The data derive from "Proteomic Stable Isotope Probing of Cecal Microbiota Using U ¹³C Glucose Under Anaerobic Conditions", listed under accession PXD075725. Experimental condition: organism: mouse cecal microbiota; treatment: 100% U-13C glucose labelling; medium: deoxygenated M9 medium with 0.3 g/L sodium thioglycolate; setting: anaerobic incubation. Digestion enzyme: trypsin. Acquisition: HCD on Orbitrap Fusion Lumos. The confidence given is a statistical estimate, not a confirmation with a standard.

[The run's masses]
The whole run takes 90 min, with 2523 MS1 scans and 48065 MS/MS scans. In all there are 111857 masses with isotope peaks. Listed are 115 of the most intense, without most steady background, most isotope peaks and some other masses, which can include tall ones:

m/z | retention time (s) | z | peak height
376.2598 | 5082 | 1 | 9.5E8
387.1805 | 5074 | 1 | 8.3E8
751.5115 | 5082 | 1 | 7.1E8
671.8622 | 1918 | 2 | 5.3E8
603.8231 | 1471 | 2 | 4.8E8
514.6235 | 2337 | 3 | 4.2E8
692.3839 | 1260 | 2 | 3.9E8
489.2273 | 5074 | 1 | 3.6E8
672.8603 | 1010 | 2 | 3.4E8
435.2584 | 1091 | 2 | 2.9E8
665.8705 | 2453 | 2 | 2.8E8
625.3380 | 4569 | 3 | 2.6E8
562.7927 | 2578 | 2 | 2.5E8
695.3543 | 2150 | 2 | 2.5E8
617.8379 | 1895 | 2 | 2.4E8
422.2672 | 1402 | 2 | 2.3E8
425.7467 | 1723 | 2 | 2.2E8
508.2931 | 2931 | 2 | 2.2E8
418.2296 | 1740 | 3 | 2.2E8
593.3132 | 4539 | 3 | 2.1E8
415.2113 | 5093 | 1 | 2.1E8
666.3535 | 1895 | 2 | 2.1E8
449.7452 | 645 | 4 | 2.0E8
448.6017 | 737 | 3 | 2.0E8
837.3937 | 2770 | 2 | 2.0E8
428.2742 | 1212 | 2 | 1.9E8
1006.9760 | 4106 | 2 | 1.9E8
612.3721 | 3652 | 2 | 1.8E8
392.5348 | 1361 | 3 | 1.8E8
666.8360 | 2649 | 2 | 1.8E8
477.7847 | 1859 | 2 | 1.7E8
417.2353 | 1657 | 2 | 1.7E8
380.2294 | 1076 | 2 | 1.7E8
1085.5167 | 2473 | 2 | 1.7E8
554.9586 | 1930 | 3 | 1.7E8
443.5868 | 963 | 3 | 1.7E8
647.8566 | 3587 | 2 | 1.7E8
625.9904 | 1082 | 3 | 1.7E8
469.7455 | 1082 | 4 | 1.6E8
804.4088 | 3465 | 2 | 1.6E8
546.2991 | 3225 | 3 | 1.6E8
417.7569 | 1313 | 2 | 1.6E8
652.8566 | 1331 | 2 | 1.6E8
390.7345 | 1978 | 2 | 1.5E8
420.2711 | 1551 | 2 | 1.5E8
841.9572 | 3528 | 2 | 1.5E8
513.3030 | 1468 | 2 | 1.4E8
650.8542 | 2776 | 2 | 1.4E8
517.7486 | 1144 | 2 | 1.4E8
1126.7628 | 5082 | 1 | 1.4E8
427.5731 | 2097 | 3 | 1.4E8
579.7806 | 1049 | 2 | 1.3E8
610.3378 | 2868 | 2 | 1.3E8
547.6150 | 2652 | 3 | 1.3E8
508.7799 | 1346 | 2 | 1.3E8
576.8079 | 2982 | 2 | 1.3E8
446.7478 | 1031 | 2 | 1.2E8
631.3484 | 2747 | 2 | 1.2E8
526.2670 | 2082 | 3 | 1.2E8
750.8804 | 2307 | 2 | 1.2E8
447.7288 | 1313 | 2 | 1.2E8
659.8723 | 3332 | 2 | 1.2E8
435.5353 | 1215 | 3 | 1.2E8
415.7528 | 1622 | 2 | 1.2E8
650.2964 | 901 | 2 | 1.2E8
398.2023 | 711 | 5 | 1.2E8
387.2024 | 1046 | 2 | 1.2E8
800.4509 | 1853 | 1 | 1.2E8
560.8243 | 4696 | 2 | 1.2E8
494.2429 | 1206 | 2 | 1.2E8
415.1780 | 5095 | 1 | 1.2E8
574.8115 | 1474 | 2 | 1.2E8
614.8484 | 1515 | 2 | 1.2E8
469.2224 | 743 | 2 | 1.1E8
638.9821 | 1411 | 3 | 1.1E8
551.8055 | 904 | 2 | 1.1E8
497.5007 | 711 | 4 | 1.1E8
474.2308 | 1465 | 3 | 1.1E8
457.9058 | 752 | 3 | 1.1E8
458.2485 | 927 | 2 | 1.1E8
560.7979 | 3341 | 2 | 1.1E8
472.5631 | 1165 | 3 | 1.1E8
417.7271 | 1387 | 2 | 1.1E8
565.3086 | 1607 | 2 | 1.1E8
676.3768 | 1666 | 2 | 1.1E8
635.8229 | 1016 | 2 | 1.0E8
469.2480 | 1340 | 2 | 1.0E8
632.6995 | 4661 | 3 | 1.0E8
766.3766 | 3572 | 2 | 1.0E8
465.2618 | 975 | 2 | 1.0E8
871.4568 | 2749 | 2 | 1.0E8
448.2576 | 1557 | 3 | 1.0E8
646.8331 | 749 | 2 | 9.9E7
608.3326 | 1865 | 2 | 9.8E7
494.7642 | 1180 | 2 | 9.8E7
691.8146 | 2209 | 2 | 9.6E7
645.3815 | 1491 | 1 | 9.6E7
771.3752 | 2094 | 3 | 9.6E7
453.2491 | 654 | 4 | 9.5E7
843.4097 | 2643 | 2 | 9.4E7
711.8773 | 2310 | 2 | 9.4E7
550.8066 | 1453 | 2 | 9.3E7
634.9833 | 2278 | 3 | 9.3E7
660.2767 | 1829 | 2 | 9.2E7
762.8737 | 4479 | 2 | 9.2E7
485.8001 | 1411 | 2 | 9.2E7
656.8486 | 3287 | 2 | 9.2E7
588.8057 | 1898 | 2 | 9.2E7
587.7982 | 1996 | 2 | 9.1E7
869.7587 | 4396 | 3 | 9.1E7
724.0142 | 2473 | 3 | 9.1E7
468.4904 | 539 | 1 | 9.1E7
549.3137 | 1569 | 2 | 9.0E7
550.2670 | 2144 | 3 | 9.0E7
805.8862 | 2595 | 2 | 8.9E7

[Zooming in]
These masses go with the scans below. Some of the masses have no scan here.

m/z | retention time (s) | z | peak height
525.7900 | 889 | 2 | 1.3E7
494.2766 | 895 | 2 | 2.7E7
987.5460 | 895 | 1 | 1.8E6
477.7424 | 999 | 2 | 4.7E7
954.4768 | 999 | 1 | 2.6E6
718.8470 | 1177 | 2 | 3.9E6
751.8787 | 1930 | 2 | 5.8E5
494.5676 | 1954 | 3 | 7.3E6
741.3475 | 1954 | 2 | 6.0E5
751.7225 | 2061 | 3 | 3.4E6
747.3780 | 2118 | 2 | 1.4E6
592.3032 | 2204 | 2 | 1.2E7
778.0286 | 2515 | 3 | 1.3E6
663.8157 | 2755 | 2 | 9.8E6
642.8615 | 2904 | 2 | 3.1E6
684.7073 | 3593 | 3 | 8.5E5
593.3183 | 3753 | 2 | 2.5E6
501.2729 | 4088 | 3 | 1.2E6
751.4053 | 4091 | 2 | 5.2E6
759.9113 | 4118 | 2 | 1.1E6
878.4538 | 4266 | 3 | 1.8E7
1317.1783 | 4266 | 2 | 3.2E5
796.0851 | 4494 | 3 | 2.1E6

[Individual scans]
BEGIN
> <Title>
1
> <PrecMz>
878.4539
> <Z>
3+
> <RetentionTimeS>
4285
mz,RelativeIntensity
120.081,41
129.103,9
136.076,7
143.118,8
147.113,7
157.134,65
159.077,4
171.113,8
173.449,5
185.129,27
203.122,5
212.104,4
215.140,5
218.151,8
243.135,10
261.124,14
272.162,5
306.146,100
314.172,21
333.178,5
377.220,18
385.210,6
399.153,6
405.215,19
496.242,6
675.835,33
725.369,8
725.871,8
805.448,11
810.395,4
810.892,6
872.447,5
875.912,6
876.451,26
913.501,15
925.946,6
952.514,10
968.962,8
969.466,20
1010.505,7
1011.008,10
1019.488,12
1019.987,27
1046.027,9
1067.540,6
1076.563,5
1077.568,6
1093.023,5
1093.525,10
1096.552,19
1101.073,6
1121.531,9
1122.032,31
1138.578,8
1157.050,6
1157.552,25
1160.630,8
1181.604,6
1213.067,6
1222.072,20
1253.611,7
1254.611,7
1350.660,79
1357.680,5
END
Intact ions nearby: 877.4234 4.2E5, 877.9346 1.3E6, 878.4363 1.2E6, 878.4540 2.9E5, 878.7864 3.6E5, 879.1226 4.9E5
Peak identities:
147.113  y1 +K
333.178  y3 +EG
1160.630  y11
1010.505  y18²⁺
1046.027  y19²⁺ +A
1096.552  y20²⁺ +T
1181.604  y22²⁺ +GL
171.113  b2 +VA
272.162  b3 +T
129.103  y1-H2O
143.118  a2
872.447  p-H2O³⁺
120.081  Imm-F
1011.008  y18²⁺ 13C
ID: VATGLTADC(cam)TQLEIGDFPLKAVEGK (high, 90%)
Another precursor seems to contribute: TGFVPDADFPVIYGEK (2+, m/z 877.93): b2 159.077, b3 306.146, b4 405.215, y4 496.242, y7 805.448, y8 952.514, y9 1067.540, y10 1138.578, y11 1253.611, y12 1350.660

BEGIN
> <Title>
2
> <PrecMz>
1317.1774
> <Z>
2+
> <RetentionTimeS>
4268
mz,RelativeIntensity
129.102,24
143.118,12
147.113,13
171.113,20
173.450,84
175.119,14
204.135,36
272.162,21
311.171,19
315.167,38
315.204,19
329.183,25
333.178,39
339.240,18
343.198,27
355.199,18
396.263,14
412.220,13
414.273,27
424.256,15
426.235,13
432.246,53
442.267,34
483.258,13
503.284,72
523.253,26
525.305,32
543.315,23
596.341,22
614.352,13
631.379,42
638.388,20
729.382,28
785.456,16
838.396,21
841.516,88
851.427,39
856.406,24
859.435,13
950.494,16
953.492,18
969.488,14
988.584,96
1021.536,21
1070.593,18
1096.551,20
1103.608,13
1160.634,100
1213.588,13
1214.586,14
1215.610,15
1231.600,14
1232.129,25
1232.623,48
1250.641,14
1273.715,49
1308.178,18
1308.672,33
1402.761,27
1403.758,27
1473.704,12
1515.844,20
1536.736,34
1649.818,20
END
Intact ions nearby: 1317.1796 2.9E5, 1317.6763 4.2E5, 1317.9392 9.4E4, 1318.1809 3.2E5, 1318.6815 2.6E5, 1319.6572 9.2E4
The same neutral mass as scan 1, in a different charge state and at about the same time. The peaks in common include scan 1's b2, b3, y1, y3, y11 and y20²⁺.
Peak identities:
147.113  y1 +K
204.135  y2 +G
333.178  y3 +E
432.246  y4 +V
503.284  y5 +A
631.379  y6 +K
841.516  y8 +PL
988.584  y9 +F
1103.608  y10 +D
1160.634  y11 +G
1273.715  y12 +I
1402.761  y13 +E
1515.844  y14 +L
1096.551  y20²⁺
1232.129  y23²⁺ +TGL
171.113  b2 +VA
272.162  b3 +T
329.183  b4 +G
442.267  b5 +L
543.315  b6 +T
614.352  b7 +A
729.382  b8 +D
1231.600  b12
1215.610  b23²⁺
129.102  y1-H2O
315.167  y3-H2O
311.171  b4-H2O
424.256  b5-H2O
525.305  b6-H2O
596.341  b7-H2O
1213.588  b12-H2O
143.118  a2
414.273  a5
1308.178  p-H2O²⁺
1308.672  p-NH3²⁺
339.240  internal PLK
343.198  internal TQL
638.388  internal PLKAVE
1214.586  b12-H2O 13C
1232.623  y23²⁺ 13C
1403.758  y13 13C
ID: VATGLTADC(cam)TQLEIGDFPLKAVEGK (very high, 99%)

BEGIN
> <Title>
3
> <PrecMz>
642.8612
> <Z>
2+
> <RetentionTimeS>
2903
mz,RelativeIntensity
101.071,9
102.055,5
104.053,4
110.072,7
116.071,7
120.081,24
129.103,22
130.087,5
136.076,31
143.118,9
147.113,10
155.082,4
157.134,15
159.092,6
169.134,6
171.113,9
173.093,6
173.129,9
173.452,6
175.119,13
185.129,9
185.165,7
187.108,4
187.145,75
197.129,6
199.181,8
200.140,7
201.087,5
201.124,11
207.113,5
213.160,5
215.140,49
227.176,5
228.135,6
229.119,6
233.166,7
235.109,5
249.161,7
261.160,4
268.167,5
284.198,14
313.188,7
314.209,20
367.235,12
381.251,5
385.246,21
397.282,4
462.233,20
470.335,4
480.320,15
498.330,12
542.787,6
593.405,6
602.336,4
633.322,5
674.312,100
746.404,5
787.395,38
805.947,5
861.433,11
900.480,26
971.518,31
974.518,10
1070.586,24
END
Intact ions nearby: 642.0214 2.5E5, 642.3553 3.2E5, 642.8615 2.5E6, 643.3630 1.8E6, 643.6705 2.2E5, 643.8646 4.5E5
Peak identities:
175.119  y1 +R
462.233  y4 +TGE
674.312  y6 +PD
787.395  y7 +L
900.480  y8 +I
971.518  y9 +A
1070.586  y10 +V
215.140  b2 +TI
314.209  b3 +V
385.246  b4 +A
498.330  b5 +I
197.129  b2-H2O
367.235  b4-H2O
480.320  b5-H2O
593.405  b6-H2O
187.145  a2
470.335  a5
143.118  internal VA-CO
171.113  internal VA
185.165  internal IV-CO
199.181  internal IL-CO
213.160  internal IV
227.176  internal IL
284.198  internal IVA
397.282  internal IVAI
102.055  Imm-E
ID: TIVAILPDTGER (moderate, 75%) or TIVALLPDTGER (very low, 20%)
I/L variants: identical fragment masses.
Another precursor seems to contribute: LAQLDLDTIER (2+, m/z 643.85): b2 185.129, b3 313.188, y5 633.322, y6 746.404, y7 861.433, y8 974.518

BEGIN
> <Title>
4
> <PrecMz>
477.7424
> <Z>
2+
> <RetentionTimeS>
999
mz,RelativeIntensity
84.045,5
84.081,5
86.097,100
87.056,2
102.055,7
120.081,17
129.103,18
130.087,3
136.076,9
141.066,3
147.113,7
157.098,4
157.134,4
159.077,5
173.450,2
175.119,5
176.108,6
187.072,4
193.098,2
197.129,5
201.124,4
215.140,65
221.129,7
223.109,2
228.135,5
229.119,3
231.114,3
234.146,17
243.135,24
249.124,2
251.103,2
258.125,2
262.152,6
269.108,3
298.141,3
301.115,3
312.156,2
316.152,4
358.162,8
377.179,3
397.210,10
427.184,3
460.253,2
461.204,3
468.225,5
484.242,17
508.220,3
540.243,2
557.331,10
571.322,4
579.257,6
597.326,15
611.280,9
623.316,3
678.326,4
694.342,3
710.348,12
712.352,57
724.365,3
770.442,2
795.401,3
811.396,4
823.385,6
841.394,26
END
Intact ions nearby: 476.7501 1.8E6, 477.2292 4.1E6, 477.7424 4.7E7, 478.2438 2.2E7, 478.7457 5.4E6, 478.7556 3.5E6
Peak identities:
147.113  y1 +K
234.146  y2 +S
397.210  y3 +Y
484.242  y4 +S
597.326  y5 +L
712.352  y6 +D
841.394  y7 +E
243.135  b2 +LE
358.162  b3 +D
129.103  y1-H2O
130.087  y1-NH3
694.342  y6-H2O
823.385  y7-H2O
215.140  a2
201.124  internal LS
223.109  internal SY-CO
229.119  internal DL
251.103  internal SY
298.141  internal DLS-H2O
316.152  internal DLS
84.045  Imm-E-H2O
84.081  Imm-K-NH3
86.097  Imm-L/I
102.055  Imm-E
136.076  Imm-Y
ID: LEDLSYSK (very high, 98%)
Another precursor seems to contribute: GVAIAYDSR (2+, m/z 476.25): b2 157.098, y1 175.119, b3 228.135, y2 262.152, y3 377.179, y4 540.243, y5 611.280, y6 724.365, y7 795.401

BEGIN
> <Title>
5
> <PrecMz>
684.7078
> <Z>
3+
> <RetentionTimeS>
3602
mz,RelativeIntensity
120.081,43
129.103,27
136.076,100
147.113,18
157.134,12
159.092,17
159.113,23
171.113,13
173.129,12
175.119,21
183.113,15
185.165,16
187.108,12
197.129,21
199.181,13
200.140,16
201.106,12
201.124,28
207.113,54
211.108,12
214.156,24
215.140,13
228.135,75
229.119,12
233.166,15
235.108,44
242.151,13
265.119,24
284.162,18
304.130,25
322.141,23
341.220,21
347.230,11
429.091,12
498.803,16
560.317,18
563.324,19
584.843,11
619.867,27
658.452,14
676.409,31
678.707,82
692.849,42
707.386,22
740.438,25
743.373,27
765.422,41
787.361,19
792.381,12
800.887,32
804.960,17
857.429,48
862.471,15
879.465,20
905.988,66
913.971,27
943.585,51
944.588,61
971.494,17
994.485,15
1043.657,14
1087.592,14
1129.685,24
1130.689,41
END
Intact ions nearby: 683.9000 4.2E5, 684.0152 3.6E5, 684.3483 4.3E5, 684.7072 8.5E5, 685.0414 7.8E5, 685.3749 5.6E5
Peak identities:
175.119  y1 +R
498.803  y9²⁺
563.324  y10²⁺ +E
619.867  y11²⁺ +L
676.409  y12²⁺ +L
740.438  y13²⁺ +Q
804.960  y14²⁺ +E
862.471  y15²⁺ +D
905.988  y16²⁺ +S
242.151  b2 +QL
214.156  a2
678.707  p-H2O³⁺
228.135  internal AGV
ID: QLSDEQLLEAGVRPDLIR (very high, 99%)

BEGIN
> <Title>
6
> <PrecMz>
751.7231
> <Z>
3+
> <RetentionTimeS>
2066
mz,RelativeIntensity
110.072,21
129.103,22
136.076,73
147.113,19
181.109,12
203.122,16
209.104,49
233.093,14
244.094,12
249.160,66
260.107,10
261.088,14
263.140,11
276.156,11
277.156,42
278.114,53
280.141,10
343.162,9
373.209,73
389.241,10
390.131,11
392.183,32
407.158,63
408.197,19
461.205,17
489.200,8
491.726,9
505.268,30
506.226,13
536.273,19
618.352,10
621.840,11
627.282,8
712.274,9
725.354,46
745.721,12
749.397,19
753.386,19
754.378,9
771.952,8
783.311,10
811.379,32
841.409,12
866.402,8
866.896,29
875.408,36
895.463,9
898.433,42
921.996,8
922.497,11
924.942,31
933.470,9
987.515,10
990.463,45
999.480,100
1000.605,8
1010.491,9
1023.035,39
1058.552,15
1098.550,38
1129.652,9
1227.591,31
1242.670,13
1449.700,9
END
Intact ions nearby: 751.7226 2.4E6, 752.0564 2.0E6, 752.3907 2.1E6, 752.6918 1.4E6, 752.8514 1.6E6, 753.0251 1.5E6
Peak identities: nothing assigned
ID: none found

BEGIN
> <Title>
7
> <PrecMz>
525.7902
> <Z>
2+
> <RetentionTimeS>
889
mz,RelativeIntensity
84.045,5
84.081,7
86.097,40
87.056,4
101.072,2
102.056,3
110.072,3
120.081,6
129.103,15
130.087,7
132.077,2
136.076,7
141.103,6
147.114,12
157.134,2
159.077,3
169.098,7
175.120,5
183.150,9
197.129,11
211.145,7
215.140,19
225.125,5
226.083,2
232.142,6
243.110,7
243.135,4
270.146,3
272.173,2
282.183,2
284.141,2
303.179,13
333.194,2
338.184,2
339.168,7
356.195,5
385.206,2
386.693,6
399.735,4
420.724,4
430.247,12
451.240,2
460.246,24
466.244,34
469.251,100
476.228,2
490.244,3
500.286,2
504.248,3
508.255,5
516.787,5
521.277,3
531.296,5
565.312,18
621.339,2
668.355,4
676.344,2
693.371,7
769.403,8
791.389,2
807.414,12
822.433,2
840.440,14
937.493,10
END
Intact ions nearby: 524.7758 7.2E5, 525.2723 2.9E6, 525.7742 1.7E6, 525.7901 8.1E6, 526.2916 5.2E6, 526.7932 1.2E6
Peak identities:
147.114  y1 +K
333.194  y2 +W
430.247  y3 +P
531.296  y4 +T
668.355  y5 +H
769.403  y6 +T
385.206  y6²⁺
840.440  y7 +A
420.724  y7²⁺
937.493  y8 +P
469.251  y8²⁺
211.145  b2 +IP
282.183  b3 +A
621.339  b6 +THT
129.103  y1-H2O
130.087  y1-NH3
822.433  y7-H2O
460.246  y8-H2O²⁺
183.150  a2
516.787  p-H2O²⁺
141.103  internal PA-CO
169.098  internal PA
270.146  internal PAT
284.141  internal PW
508.255  internal PATHT
84.081  Imm-K-NH3
86.097  Imm-L/I
110.072  Imm-H
ID: IPATHTPWK (very high, 99%)

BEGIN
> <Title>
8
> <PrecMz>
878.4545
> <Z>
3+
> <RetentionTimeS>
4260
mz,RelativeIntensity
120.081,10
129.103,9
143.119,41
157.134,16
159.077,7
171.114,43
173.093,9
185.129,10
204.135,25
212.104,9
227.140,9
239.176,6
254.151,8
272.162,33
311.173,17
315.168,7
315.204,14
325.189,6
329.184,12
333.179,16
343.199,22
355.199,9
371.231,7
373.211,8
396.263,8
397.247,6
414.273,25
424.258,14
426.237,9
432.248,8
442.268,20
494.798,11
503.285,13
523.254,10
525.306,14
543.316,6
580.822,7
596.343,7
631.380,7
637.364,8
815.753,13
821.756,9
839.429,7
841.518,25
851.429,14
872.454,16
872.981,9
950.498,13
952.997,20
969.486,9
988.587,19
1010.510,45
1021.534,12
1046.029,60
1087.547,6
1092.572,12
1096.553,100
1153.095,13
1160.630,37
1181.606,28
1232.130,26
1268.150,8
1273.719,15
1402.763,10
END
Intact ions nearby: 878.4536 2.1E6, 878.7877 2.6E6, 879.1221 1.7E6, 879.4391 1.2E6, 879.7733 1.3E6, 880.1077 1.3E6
The same neutral mass as scan 2, in a different charge state and at about the same time. Shared peaks include that scan's y6, y8, y9, y11, y12, y13, y20²⁺ and y23²⁺.
Peak identities:
204.135  y2 +GK
333.179  y3 +E
432.248  y4 +V
503.285  y5 +A
631.380  y6 +K
841.518  y8 +PL
988.587  y9 +F
494.798  y9²⁺
1160.630  y11 +GD
580.822  y11²⁺
1273.719  y12 +I
637.364  y12²⁺
1402.763  y13 +E
872.981  y16²⁺ +TQL
952.997  y17²⁺ +C(cam)
1010.510  y18²⁺ +D
1046.029  y19²⁺ +A
1096.553  y20²⁺ +T
1153.095  y21²⁺ +L
1181.606  y22²⁺ +G
1232.130  y23²⁺ +T
821.756  y23³⁺
171.114  b2 +VA
272.162  b3 +T
329.184  b4 +G
442.268  b5 +L
543.316  b6 +T
129.103  y1-H2O
315.168  y3-H2O
1087.547  y20-H2O²⁺
254.151  b3-H2O
311.173  b4-H2O
424.258  b5-H2O
525.306  b6-H2O
596.343  b7-H2O
143.119  a2
414.273  a5
872.454  p-H2O³⁺
159.077  internal TG
173.093  internal AT
325.189  internal TQL-H2O
343.199  internal TQL
373.211  internal TGLT
120.081  Imm-F
ID: VATGLTADC(cam)TQLEIGDFPLKAVEGK (very high, 99%)
Another precursor seems to contribute: ALAETDATTIIGGGDSAAAVNTLGFGDK (3+, m/z 879.44): b2 185.129, y5 523.254, y8 851.429, y9 950.498, y10 1021.534, y11 1092.572

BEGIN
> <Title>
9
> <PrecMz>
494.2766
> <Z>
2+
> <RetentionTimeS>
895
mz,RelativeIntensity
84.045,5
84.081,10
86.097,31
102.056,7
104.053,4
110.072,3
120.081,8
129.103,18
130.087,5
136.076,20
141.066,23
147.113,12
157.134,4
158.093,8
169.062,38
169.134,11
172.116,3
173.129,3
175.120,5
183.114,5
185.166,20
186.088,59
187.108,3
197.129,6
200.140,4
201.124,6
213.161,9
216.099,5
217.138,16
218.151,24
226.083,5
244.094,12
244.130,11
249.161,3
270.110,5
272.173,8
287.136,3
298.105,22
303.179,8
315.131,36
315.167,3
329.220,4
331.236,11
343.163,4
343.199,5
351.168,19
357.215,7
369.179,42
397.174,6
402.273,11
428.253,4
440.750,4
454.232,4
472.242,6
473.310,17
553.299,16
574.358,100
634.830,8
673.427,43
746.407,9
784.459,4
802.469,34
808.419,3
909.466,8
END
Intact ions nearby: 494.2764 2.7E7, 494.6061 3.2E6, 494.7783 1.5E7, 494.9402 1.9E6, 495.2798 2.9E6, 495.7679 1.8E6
Peak identities:
147.113  y1 +K
218.151  y2 +A
331.236  y3 +I
402.273  y4 +A
473.310  y5 +A
574.358  y6 +T
673.427  y7 +V
802.469  y8 +E
186.088  b2 +AN
315.131  b3 +E
129.103  y1-H2O
130.087  y1-NH3
200.140  y2-H2O
201.124  y2-NH3
784.459  y8-H2O
169.062  b2-NH3
298.105  b3-NH3
397.174  b4-NH3
158.093  a2
287.136  a3
216.099  internal NE-CO
226.083  internal NE-H2O
244.094  internal NE
244.130  internal TAA
343.163  internal NEV
343.199  internal VTAA
357.215  internal TAAI
84.045  Imm-E-H2O
84.081  Imm-K-NH3
86.097  Imm-L/I
102.056  Imm-E
ID: ANEVTAAIAK (very high, 99%)

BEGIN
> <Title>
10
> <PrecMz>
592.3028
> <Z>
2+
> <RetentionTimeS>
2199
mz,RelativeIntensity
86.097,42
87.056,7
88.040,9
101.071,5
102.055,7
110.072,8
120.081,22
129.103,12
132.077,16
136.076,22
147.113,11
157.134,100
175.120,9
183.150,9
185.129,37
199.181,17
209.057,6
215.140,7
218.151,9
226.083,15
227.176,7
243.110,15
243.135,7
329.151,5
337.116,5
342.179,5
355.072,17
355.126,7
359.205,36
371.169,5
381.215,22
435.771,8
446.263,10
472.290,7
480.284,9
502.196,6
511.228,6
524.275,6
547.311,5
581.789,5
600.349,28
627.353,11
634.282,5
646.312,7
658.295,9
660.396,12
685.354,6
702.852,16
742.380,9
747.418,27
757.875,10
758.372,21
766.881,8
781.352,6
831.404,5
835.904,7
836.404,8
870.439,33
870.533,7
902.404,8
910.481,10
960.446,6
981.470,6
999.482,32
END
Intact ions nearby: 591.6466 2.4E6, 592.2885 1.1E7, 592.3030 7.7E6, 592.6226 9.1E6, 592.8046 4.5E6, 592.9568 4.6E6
Peak identities:
147.113  y1 +K
218.151  y2 +A
381.215  y3 +Y
480.284  y4 +V
627.353  y5 +F
742.380  y6 +D
870.439  y8 +GA
999.482  y9 +E
185.129  b2 +AL
129.103  y1-H2O
981.470  y9-H2O
157.134  a2
215.140  internal LE-CO
243.135  internal LE
86.097  Imm-L/I
88.040  Imm-D
102.055  Imm-E
120.081  Imm-F
136.076  Imm-Y
ID: ALEGADFVYAK (very high, 99%)
Another precursor seems to contribute: NQQLEDHYFGAIPSR (3+, m/z 592.29): y1 175.120, b2 243.110, y3 359.205, b3 371.169, y4 472.290, y6 600.349, y7 747.418, y8 910.481

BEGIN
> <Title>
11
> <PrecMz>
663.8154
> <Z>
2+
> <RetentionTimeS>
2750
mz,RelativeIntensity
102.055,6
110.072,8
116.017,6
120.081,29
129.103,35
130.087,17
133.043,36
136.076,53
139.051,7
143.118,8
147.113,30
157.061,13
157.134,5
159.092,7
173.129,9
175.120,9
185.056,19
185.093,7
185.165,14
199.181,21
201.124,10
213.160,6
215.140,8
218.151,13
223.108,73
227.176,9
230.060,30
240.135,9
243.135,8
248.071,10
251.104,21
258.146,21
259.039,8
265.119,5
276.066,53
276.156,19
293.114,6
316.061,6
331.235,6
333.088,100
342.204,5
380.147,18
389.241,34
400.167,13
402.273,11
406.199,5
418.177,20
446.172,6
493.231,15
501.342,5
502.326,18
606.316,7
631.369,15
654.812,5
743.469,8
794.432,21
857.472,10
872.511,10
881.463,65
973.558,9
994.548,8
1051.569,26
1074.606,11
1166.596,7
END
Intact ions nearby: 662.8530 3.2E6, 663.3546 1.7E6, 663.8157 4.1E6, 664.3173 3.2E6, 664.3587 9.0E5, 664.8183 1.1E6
Peak identities:
147.113  y1 +K
276.156  y2 +E
389.241  y3 +L
502.326  y4 +I
631.369  y5 +E
794.432  y6 +Y
881.463  y7 +S
994.548  y8 +L
1051.569  y9 +G
1166.596  y10 +D
276.066  b2 +C(cam)D
333.088  b3 +G
446.172  b4 +L
129.103  y1-H2O
130.087  y1-NH3
258.146  y2-H2O
133.043  a1
248.071  a2
418.177  a4
654.812  p-H2O²⁺
173.129  internal LS-CO
199.181  internal IL-CO
201.124  internal LS
215.140  internal EI-CO
223.108  internal SY-CO
227.176  internal IL
243.135  internal EI
251.104  internal SY
265.119  internal YE-CO
293.114  internal YE
380.147  internal SYE
406.199  internal YEI
493.231  internal LSYE
102.055  Imm-E
136.076  Imm-Y
ID: C(cam)DGLSYEILEK (very high, 99%)

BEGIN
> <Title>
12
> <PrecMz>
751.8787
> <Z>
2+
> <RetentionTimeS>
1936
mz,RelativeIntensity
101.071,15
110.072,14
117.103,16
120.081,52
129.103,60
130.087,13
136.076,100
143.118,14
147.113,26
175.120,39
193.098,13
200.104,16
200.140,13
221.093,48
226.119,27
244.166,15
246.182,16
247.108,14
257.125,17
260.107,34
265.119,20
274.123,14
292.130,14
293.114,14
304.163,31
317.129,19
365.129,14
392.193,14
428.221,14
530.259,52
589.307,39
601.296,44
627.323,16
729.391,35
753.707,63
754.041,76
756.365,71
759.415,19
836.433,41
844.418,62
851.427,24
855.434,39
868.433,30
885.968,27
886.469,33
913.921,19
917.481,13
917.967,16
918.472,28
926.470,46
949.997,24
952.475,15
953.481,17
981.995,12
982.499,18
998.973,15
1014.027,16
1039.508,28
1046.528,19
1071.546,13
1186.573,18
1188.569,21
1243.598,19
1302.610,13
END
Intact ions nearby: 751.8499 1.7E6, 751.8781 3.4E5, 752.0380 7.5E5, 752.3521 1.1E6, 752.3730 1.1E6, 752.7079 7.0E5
Peak identities:
147.113  y1 +K
246.182  y2 +V
756.365  b8
129.103  y1-H2O
130.087  y1-NH3
729.391  y7-H2O
851.427  b9-H2O
101.071  Imm-Q
ID: (pyro)-QATKDAGTIAGMEVK (low, 45%)
Another precursor seems to contribute: VC(cam)GFSTTPGSGFGTK (2+, m/z 751.85): b2 260.107, b3 317.129, y10 952.475, y11 1039.508, y12 1186.573, y13 1243.598

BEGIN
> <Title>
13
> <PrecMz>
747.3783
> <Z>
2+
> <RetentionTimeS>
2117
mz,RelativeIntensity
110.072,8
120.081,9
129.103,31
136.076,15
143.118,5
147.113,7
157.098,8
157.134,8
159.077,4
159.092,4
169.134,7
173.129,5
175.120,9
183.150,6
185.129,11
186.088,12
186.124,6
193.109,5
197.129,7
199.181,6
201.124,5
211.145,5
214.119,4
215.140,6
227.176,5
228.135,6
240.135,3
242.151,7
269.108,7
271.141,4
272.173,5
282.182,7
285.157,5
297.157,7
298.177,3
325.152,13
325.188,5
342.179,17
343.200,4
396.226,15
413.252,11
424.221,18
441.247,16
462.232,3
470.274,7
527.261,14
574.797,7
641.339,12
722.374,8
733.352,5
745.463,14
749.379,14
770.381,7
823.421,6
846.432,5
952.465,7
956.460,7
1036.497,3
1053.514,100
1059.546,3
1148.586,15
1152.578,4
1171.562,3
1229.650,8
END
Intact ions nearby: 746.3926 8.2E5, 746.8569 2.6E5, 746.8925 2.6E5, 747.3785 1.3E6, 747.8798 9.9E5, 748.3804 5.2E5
Peak identities:
175.120  y1 +R
272.173  y2 +P
470.274  y4 +PT
641.339  y6 +GN
770.381  y7 +E
956.460  y8 +W
1053.514  y9 +P
527.261  y9²⁺
1152.578  y10 +V
157.098  b2 +GV
228.135  b3 +A
342.179  b4 +N
441.247  b5 +V
1036.497  y9-NH3
325.152  b4-NH3
424.221  b5-NH3
129.103  a2
413.252  a5
169.134  internal VP-CO
186.088  internal AN
186.124  internal NV-CO
197.129  internal VP
214.119  internal NV
285.157  internal VAN
159.092  Imm-W
ID: GVANVPWEGNPTPR (very high, 99%)

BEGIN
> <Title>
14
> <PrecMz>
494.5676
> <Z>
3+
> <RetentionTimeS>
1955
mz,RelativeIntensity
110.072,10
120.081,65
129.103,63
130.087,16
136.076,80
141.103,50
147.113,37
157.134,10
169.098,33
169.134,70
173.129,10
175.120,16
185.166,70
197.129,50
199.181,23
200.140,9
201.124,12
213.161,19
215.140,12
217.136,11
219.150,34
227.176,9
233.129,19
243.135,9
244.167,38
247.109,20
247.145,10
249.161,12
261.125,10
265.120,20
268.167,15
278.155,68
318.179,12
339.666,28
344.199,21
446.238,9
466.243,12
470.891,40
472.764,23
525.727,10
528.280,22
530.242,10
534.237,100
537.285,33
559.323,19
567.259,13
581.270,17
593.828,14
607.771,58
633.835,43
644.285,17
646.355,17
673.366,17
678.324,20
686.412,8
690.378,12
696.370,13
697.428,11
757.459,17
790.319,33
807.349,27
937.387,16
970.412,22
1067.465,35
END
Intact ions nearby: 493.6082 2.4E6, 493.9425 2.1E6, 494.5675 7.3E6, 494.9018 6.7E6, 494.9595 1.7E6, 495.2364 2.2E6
Peak identities:
147.113  y1 +K
278.155  y2 +M
530.242  y4 +HD
644.285  y5 +N
807.349  y6 +Y
970.412  y7 +Y
1067.465  y8 +P
534.237  y8²⁺
607.771  y9²⁺ +F
470.891  y11³⁺ +PV
169.098  b2 +AP
268.167  b3 +V
129.103  y1-H2O
130.087  y1-NH3
261.125  y2-NH3
790.319  y6-NH3
525.727  y8-NH3²⁺
141.103  a2
169.134  internal PV-CO
197.129  internal PV
219.150  internal VF-CO
247.145  internal VF
344.199  internal PVF
110.072  Imm-H
120.081  Imm-F
136.076  Imm-Y
ID: APVFPYYNHDMK (very high, 99%)

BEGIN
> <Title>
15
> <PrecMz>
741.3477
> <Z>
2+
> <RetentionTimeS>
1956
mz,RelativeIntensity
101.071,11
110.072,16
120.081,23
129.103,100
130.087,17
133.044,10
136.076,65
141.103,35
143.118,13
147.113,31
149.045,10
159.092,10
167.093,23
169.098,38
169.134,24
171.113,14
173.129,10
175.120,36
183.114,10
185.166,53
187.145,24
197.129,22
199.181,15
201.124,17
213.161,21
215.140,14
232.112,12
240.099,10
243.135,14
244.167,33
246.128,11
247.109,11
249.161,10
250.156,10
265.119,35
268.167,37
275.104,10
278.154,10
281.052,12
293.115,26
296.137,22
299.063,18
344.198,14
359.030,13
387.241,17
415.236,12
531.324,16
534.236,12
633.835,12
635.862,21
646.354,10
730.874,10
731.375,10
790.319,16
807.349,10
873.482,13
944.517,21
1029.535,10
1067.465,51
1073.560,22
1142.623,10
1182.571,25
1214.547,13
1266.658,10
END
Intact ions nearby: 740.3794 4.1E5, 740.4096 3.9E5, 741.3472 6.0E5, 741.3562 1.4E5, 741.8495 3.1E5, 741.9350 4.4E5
The same neutral mass as scan 14, in a different charge state and at about the same time. The peaks in common include scan 14's b2, b3, y1, y2, y6, y8 and y8²⁺.
Peak identities:
147.113  y1 +K
278.154  y2 +M
807.349  y6
1067.465  y8 +PY
534.236  y8²⁺
169.098  b2 +AP
268.167  b3 +V
415.236  b4 +F
129.103  y1-H2O
130.087  y1-NH3
790.319  y6-NH3
250.156  b3-H2O
141.103  a2
387.241  a4
344.198  internal PVF
110.072  Imm-H
120.081  Imm-F
136.076  Imm-Y
ID: APVFPYYNHDMK (very high, 99%)

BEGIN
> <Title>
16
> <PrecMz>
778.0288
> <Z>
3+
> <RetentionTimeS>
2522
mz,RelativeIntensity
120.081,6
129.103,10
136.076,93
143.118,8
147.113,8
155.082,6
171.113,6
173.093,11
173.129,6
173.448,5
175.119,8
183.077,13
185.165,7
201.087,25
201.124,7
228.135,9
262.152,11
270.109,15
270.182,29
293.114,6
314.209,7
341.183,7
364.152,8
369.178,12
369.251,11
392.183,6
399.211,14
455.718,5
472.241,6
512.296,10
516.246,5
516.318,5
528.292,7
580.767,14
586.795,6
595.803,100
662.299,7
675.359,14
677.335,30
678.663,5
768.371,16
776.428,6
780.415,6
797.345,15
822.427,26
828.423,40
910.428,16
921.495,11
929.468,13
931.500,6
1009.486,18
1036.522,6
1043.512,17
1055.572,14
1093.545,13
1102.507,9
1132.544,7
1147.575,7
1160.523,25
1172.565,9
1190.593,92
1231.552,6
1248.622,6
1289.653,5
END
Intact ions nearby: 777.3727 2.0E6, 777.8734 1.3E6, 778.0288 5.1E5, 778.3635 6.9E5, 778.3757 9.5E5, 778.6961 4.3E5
Peak identities:
147.113  y1 +K
1160.523  y10
580.767  y10²⁺
662.299  y11²⁺ +Y
768.371  y13²⁺ +IV
797.345  b7
910.428  b8 +I
455.718  b8²⁺
1172.565  b10 +VY
129.103  y1-H2O
364.152  internal ESF
120.081  Imm-F
136.076  Imm-Y
ID: HNITDSEIVYPESFEADTHK (high, 90%)

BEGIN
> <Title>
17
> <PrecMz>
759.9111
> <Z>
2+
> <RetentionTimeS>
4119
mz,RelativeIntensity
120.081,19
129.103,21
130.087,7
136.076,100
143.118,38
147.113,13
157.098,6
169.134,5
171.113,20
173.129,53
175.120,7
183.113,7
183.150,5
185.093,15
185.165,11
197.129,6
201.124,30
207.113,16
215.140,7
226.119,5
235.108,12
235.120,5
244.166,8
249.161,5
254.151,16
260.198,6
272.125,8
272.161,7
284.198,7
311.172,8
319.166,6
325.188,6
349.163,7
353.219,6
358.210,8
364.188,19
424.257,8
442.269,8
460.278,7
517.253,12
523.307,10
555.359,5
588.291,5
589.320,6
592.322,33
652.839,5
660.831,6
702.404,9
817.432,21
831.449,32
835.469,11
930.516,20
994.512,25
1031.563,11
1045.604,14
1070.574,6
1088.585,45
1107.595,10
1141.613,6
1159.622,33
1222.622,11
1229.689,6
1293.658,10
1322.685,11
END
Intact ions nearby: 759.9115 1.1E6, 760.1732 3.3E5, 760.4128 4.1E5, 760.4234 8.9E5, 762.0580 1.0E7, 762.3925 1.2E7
Peak identities:
175.120  y1 +R
835.469  y7
1045.604  y9 +PL
523.307  y9²⁺
1229.689  y11 +PS
185.093  b2-H2O
272.125  b3-H2O
120.081  Imm-F
ID: TTSPSPLGEITIFR (moderate, 80%)

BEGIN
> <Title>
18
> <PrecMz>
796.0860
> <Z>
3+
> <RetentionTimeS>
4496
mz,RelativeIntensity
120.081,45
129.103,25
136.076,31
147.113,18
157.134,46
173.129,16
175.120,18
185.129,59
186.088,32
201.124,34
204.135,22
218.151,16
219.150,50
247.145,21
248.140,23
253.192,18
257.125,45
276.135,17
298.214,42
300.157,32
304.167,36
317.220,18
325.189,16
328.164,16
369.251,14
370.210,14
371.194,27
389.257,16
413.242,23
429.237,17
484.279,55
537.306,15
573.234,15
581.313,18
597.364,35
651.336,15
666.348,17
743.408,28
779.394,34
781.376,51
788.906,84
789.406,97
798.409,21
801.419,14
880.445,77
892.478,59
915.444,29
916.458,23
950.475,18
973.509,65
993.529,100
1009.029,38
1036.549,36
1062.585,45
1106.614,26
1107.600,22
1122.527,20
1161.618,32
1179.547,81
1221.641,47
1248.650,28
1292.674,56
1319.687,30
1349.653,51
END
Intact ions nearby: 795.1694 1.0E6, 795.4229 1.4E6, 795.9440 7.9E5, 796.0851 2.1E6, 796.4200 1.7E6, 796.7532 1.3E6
Peak identities:
147.113  y1 +K
743.408  y6
973.509  y18²⁺
1009.029  y19²⁺ +A
186.088  b2 +AN
257.125  b3 +A
370.210  b4 +I
129.103  y1-H2O
120.081  Imm-F
ID: ANAIAPGFIETAMTAALPEDVRK (high, 90%)

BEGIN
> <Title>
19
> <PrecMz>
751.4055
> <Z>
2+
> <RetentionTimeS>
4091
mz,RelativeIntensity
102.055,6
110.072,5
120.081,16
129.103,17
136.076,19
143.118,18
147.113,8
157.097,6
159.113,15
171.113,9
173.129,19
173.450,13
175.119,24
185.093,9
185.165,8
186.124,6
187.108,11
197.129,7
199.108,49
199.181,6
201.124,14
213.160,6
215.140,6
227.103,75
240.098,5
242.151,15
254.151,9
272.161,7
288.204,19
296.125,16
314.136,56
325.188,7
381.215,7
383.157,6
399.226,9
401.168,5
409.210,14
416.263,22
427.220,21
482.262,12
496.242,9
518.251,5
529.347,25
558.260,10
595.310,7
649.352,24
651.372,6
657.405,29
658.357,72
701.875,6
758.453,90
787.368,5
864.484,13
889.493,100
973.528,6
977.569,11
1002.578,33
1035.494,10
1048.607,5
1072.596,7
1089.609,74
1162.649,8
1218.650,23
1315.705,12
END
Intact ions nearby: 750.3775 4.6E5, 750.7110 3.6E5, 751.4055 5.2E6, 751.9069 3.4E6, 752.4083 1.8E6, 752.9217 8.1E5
Peak identities:
175.119  y1 +R
288.204  y2 +L
416.263  y3 +Q
529.347  y4 +L
657.405  y5 +Q
758.453  y6 +T
889.493  y7 +M
1002.578  y8 +L
1089.609  y9 +S
1218.650  y10 +E
1315.705  y11 +P
658.357  y11²⁺
701.875  y12²⁺ +S
187.108  b2 +VS
649.352  y11-H2O²⁺
595.310  b6-H2O
159.113  a2
157.097  internal SP-CO
173.129  internal SL-CO
185.093  internal SP
199.108  internal PE-CO
201.124  internal SL
227.103  internal PE
242.151  internal QL
296.125  internal SPE-H2O
314.136  internal SPE
401.168  internal SPES
427.220  internal PESL
558.260  internal PESLM
102.055  Imm-E
ID: VSPESLMTQLQLR (very high, 99%)

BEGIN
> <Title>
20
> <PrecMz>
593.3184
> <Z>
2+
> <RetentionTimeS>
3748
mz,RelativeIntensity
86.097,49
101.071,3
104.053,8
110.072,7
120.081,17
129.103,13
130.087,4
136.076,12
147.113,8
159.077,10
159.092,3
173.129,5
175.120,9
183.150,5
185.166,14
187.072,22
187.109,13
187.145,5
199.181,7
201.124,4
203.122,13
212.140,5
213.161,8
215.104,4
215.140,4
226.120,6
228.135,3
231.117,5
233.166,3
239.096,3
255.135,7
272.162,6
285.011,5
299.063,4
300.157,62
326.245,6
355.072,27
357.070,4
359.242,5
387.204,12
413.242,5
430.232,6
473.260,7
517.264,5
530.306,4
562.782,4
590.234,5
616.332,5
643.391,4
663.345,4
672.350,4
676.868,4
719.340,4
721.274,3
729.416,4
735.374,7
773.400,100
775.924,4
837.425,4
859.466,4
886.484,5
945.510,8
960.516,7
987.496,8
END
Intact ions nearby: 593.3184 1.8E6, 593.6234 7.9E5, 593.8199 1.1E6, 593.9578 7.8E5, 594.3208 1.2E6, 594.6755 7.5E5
Peak identities:
175.120  y1 +R
359.242  y3 +AL
773.400  y7
387.204  y7²⁺
886.484  y8 +I
187.072  b2 +DA
300.157  b3 +L
413.242  b4 +I
159.077  a2
272.162  a3
86.097  Imm-L/I
104.053  Imm-M
ID: DALIPAMDALR (very high, 98%)

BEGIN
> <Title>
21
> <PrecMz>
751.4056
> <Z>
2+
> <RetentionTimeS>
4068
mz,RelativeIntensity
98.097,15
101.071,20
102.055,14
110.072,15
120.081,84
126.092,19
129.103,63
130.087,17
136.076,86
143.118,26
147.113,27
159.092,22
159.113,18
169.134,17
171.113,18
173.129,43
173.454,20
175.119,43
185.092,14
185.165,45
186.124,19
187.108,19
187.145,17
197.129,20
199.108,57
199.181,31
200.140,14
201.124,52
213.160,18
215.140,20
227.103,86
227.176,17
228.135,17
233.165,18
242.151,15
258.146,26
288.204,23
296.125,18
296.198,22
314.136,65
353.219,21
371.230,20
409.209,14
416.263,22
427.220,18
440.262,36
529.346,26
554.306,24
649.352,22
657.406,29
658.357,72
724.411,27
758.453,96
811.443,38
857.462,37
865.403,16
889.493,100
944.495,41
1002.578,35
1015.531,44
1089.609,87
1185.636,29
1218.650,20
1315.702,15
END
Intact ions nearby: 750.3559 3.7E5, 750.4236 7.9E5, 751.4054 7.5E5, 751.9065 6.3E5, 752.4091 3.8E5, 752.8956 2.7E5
Same precursor as scan 19 and at about the same time. Recurring here: scan 19's y5, y6, y7, y8, y9, y10, y11 and y11²⁺.
Peak identities:
175.119  y1 +R
288.204  y2 +L
416.263  y3 +Q
529.346  y4 +L
657.406  y5 +Q
758.453  y6 +T
889.493  y7 +M
1002.578  y8 +L
1089.609  y9 +S
1218.650  y10 +E
1315.702  y11 +P
658.357  y11²⁺
187.108  b2 +VS
649.352  y11-H2O²⁺
159.113  a2
296.125  internal SPE-H2O
314.136  internal SPE
427.220  internal PESL
101.071  Imm-Q
102.055  Imm-E
ID: VSPESLMTQLQLR (very high, 99%)

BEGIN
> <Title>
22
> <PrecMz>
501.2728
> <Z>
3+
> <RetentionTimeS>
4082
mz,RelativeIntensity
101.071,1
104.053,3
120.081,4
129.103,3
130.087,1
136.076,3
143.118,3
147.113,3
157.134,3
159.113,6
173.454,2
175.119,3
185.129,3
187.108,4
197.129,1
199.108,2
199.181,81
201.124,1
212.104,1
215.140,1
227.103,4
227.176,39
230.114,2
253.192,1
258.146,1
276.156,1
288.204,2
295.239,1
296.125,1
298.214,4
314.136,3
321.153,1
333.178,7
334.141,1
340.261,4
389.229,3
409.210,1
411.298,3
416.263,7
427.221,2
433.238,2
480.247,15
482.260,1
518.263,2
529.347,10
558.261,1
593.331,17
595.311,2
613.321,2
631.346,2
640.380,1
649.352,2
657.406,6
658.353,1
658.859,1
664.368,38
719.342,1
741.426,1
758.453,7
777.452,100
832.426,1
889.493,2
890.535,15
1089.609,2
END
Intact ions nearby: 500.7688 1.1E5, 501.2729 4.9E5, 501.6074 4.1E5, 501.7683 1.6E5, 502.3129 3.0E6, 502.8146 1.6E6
The same neutral mass as scan 21, in a different charge state and at about the same time. Shared peaks include that scan's y2, y3, y4, y5, y6, y7, y9 and y11²⁺.
Peak identities:
175.119  y1 +R
288.204  y2 +L
416.263  y3 +Q
529.347  y4 +L
657.406  y5 +Q
758.453  y6 +T
889.493  y7 +M
1089.609  y9 +SL
658.353  y11²⁺ +PE
187.108  b2 +VS
613.321  b6
640.380  y5-NH3
741.426  y6-NH3
649.352  y11-H2O²⁺
595.311  b6-H2O
159.113  a2
101.071  Imm-Q
104.053  Imm-M
658.859  y11²⁺ 13C
ID: VSPESLMTQLQLR (high, 90%)

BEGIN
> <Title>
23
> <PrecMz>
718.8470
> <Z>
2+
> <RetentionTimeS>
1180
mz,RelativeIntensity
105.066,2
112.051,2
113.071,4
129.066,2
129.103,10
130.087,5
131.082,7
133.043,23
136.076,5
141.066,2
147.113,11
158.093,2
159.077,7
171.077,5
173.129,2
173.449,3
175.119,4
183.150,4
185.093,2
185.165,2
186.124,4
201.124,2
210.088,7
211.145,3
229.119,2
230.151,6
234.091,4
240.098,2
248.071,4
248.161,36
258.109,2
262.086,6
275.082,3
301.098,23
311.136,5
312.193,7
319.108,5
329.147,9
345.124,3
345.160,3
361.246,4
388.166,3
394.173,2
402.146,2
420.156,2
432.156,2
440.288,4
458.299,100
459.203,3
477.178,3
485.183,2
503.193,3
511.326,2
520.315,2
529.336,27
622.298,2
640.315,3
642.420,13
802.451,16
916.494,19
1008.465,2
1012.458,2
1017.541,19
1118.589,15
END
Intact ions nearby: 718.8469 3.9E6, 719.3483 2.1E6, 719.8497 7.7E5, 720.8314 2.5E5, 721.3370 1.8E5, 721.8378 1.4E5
Peak identities:
147.113  y1 +K
248.161  y2 +T
361.246  y3 +I
458.299  y4 +P
529.336  y5 +A
642.420  y6 +L
802.451  y7 +C(cam)
916.494  y8 +N
1017.541  y9 +T
1118.589  y10 +T
159.077  b2 +AS
319.108  b3 +C(cam)
420.156  b4 +T
129.103  y1-H2O
130.087  y1-NH3
230.151  y2-H2O
440.288  y4-H2O
511.326  y5-H2O
141.066  b2-H2O
301.098  b3-H2O
402.146  b4-H2O
503.193  b5-H2O
131.082  a2
183.150  internal PI-CO
211.145  internal PI
234.091  internal C(cam)T-CO
248.071  internal SC(cam)
262.086  internal C(cam)T
275.082  internal NC(cam)
312.193  internal PIT
345.160  internal C(cam)LA
388.166  internal NC(cam)L
459.203  internal NC(cam)LA
477.178  internal C(cam)TTN
133.043  Imm-C(cam)
ID: ASC(cam)TTNC(cam)LAPITK (very high, 99%)

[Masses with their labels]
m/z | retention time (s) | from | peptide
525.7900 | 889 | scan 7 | IPATHTPWK
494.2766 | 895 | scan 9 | ANEVTAAIAK
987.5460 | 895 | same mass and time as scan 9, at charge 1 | ANEVTAAIAK
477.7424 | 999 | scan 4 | LEDLSYSK
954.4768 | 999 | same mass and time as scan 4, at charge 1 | LEDLSYSK
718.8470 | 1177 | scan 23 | ASC(cam)TTNC(cam)LAPITK
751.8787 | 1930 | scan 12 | (pyro)-QATKDAGTIAGMEVK (only a guess)
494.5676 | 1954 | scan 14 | APVFPYYNHDMK
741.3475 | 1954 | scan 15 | APVFPYYNHDMK
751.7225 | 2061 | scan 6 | unknown
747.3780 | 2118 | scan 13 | GVANVPWEGNPTPR
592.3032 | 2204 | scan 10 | ALEGADFVYAK
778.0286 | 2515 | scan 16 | HNITDSEIVYPESFEADTHK
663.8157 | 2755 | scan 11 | C(cam)DGLSYEILEK
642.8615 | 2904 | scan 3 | TIVAILPDTGER (I or L uncertain)
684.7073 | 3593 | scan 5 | QLSDEQLLEAGVRPDLIR
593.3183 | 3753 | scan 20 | DALIPAMDALR
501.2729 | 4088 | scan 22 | VSPESLMTQLQLR
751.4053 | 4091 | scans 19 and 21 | VSPESLMTQLQLR
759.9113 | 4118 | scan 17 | TTSPSPLGEITIFR (uncertain)
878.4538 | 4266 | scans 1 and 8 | VATGLTADC(cam)TQLEIGDFPLKAVEGK
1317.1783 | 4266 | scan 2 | VATGLTADC(cam)TQLEIGDFPLKAVEGK
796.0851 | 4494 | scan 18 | ANAIAPGFIETAMTAALPEDVRK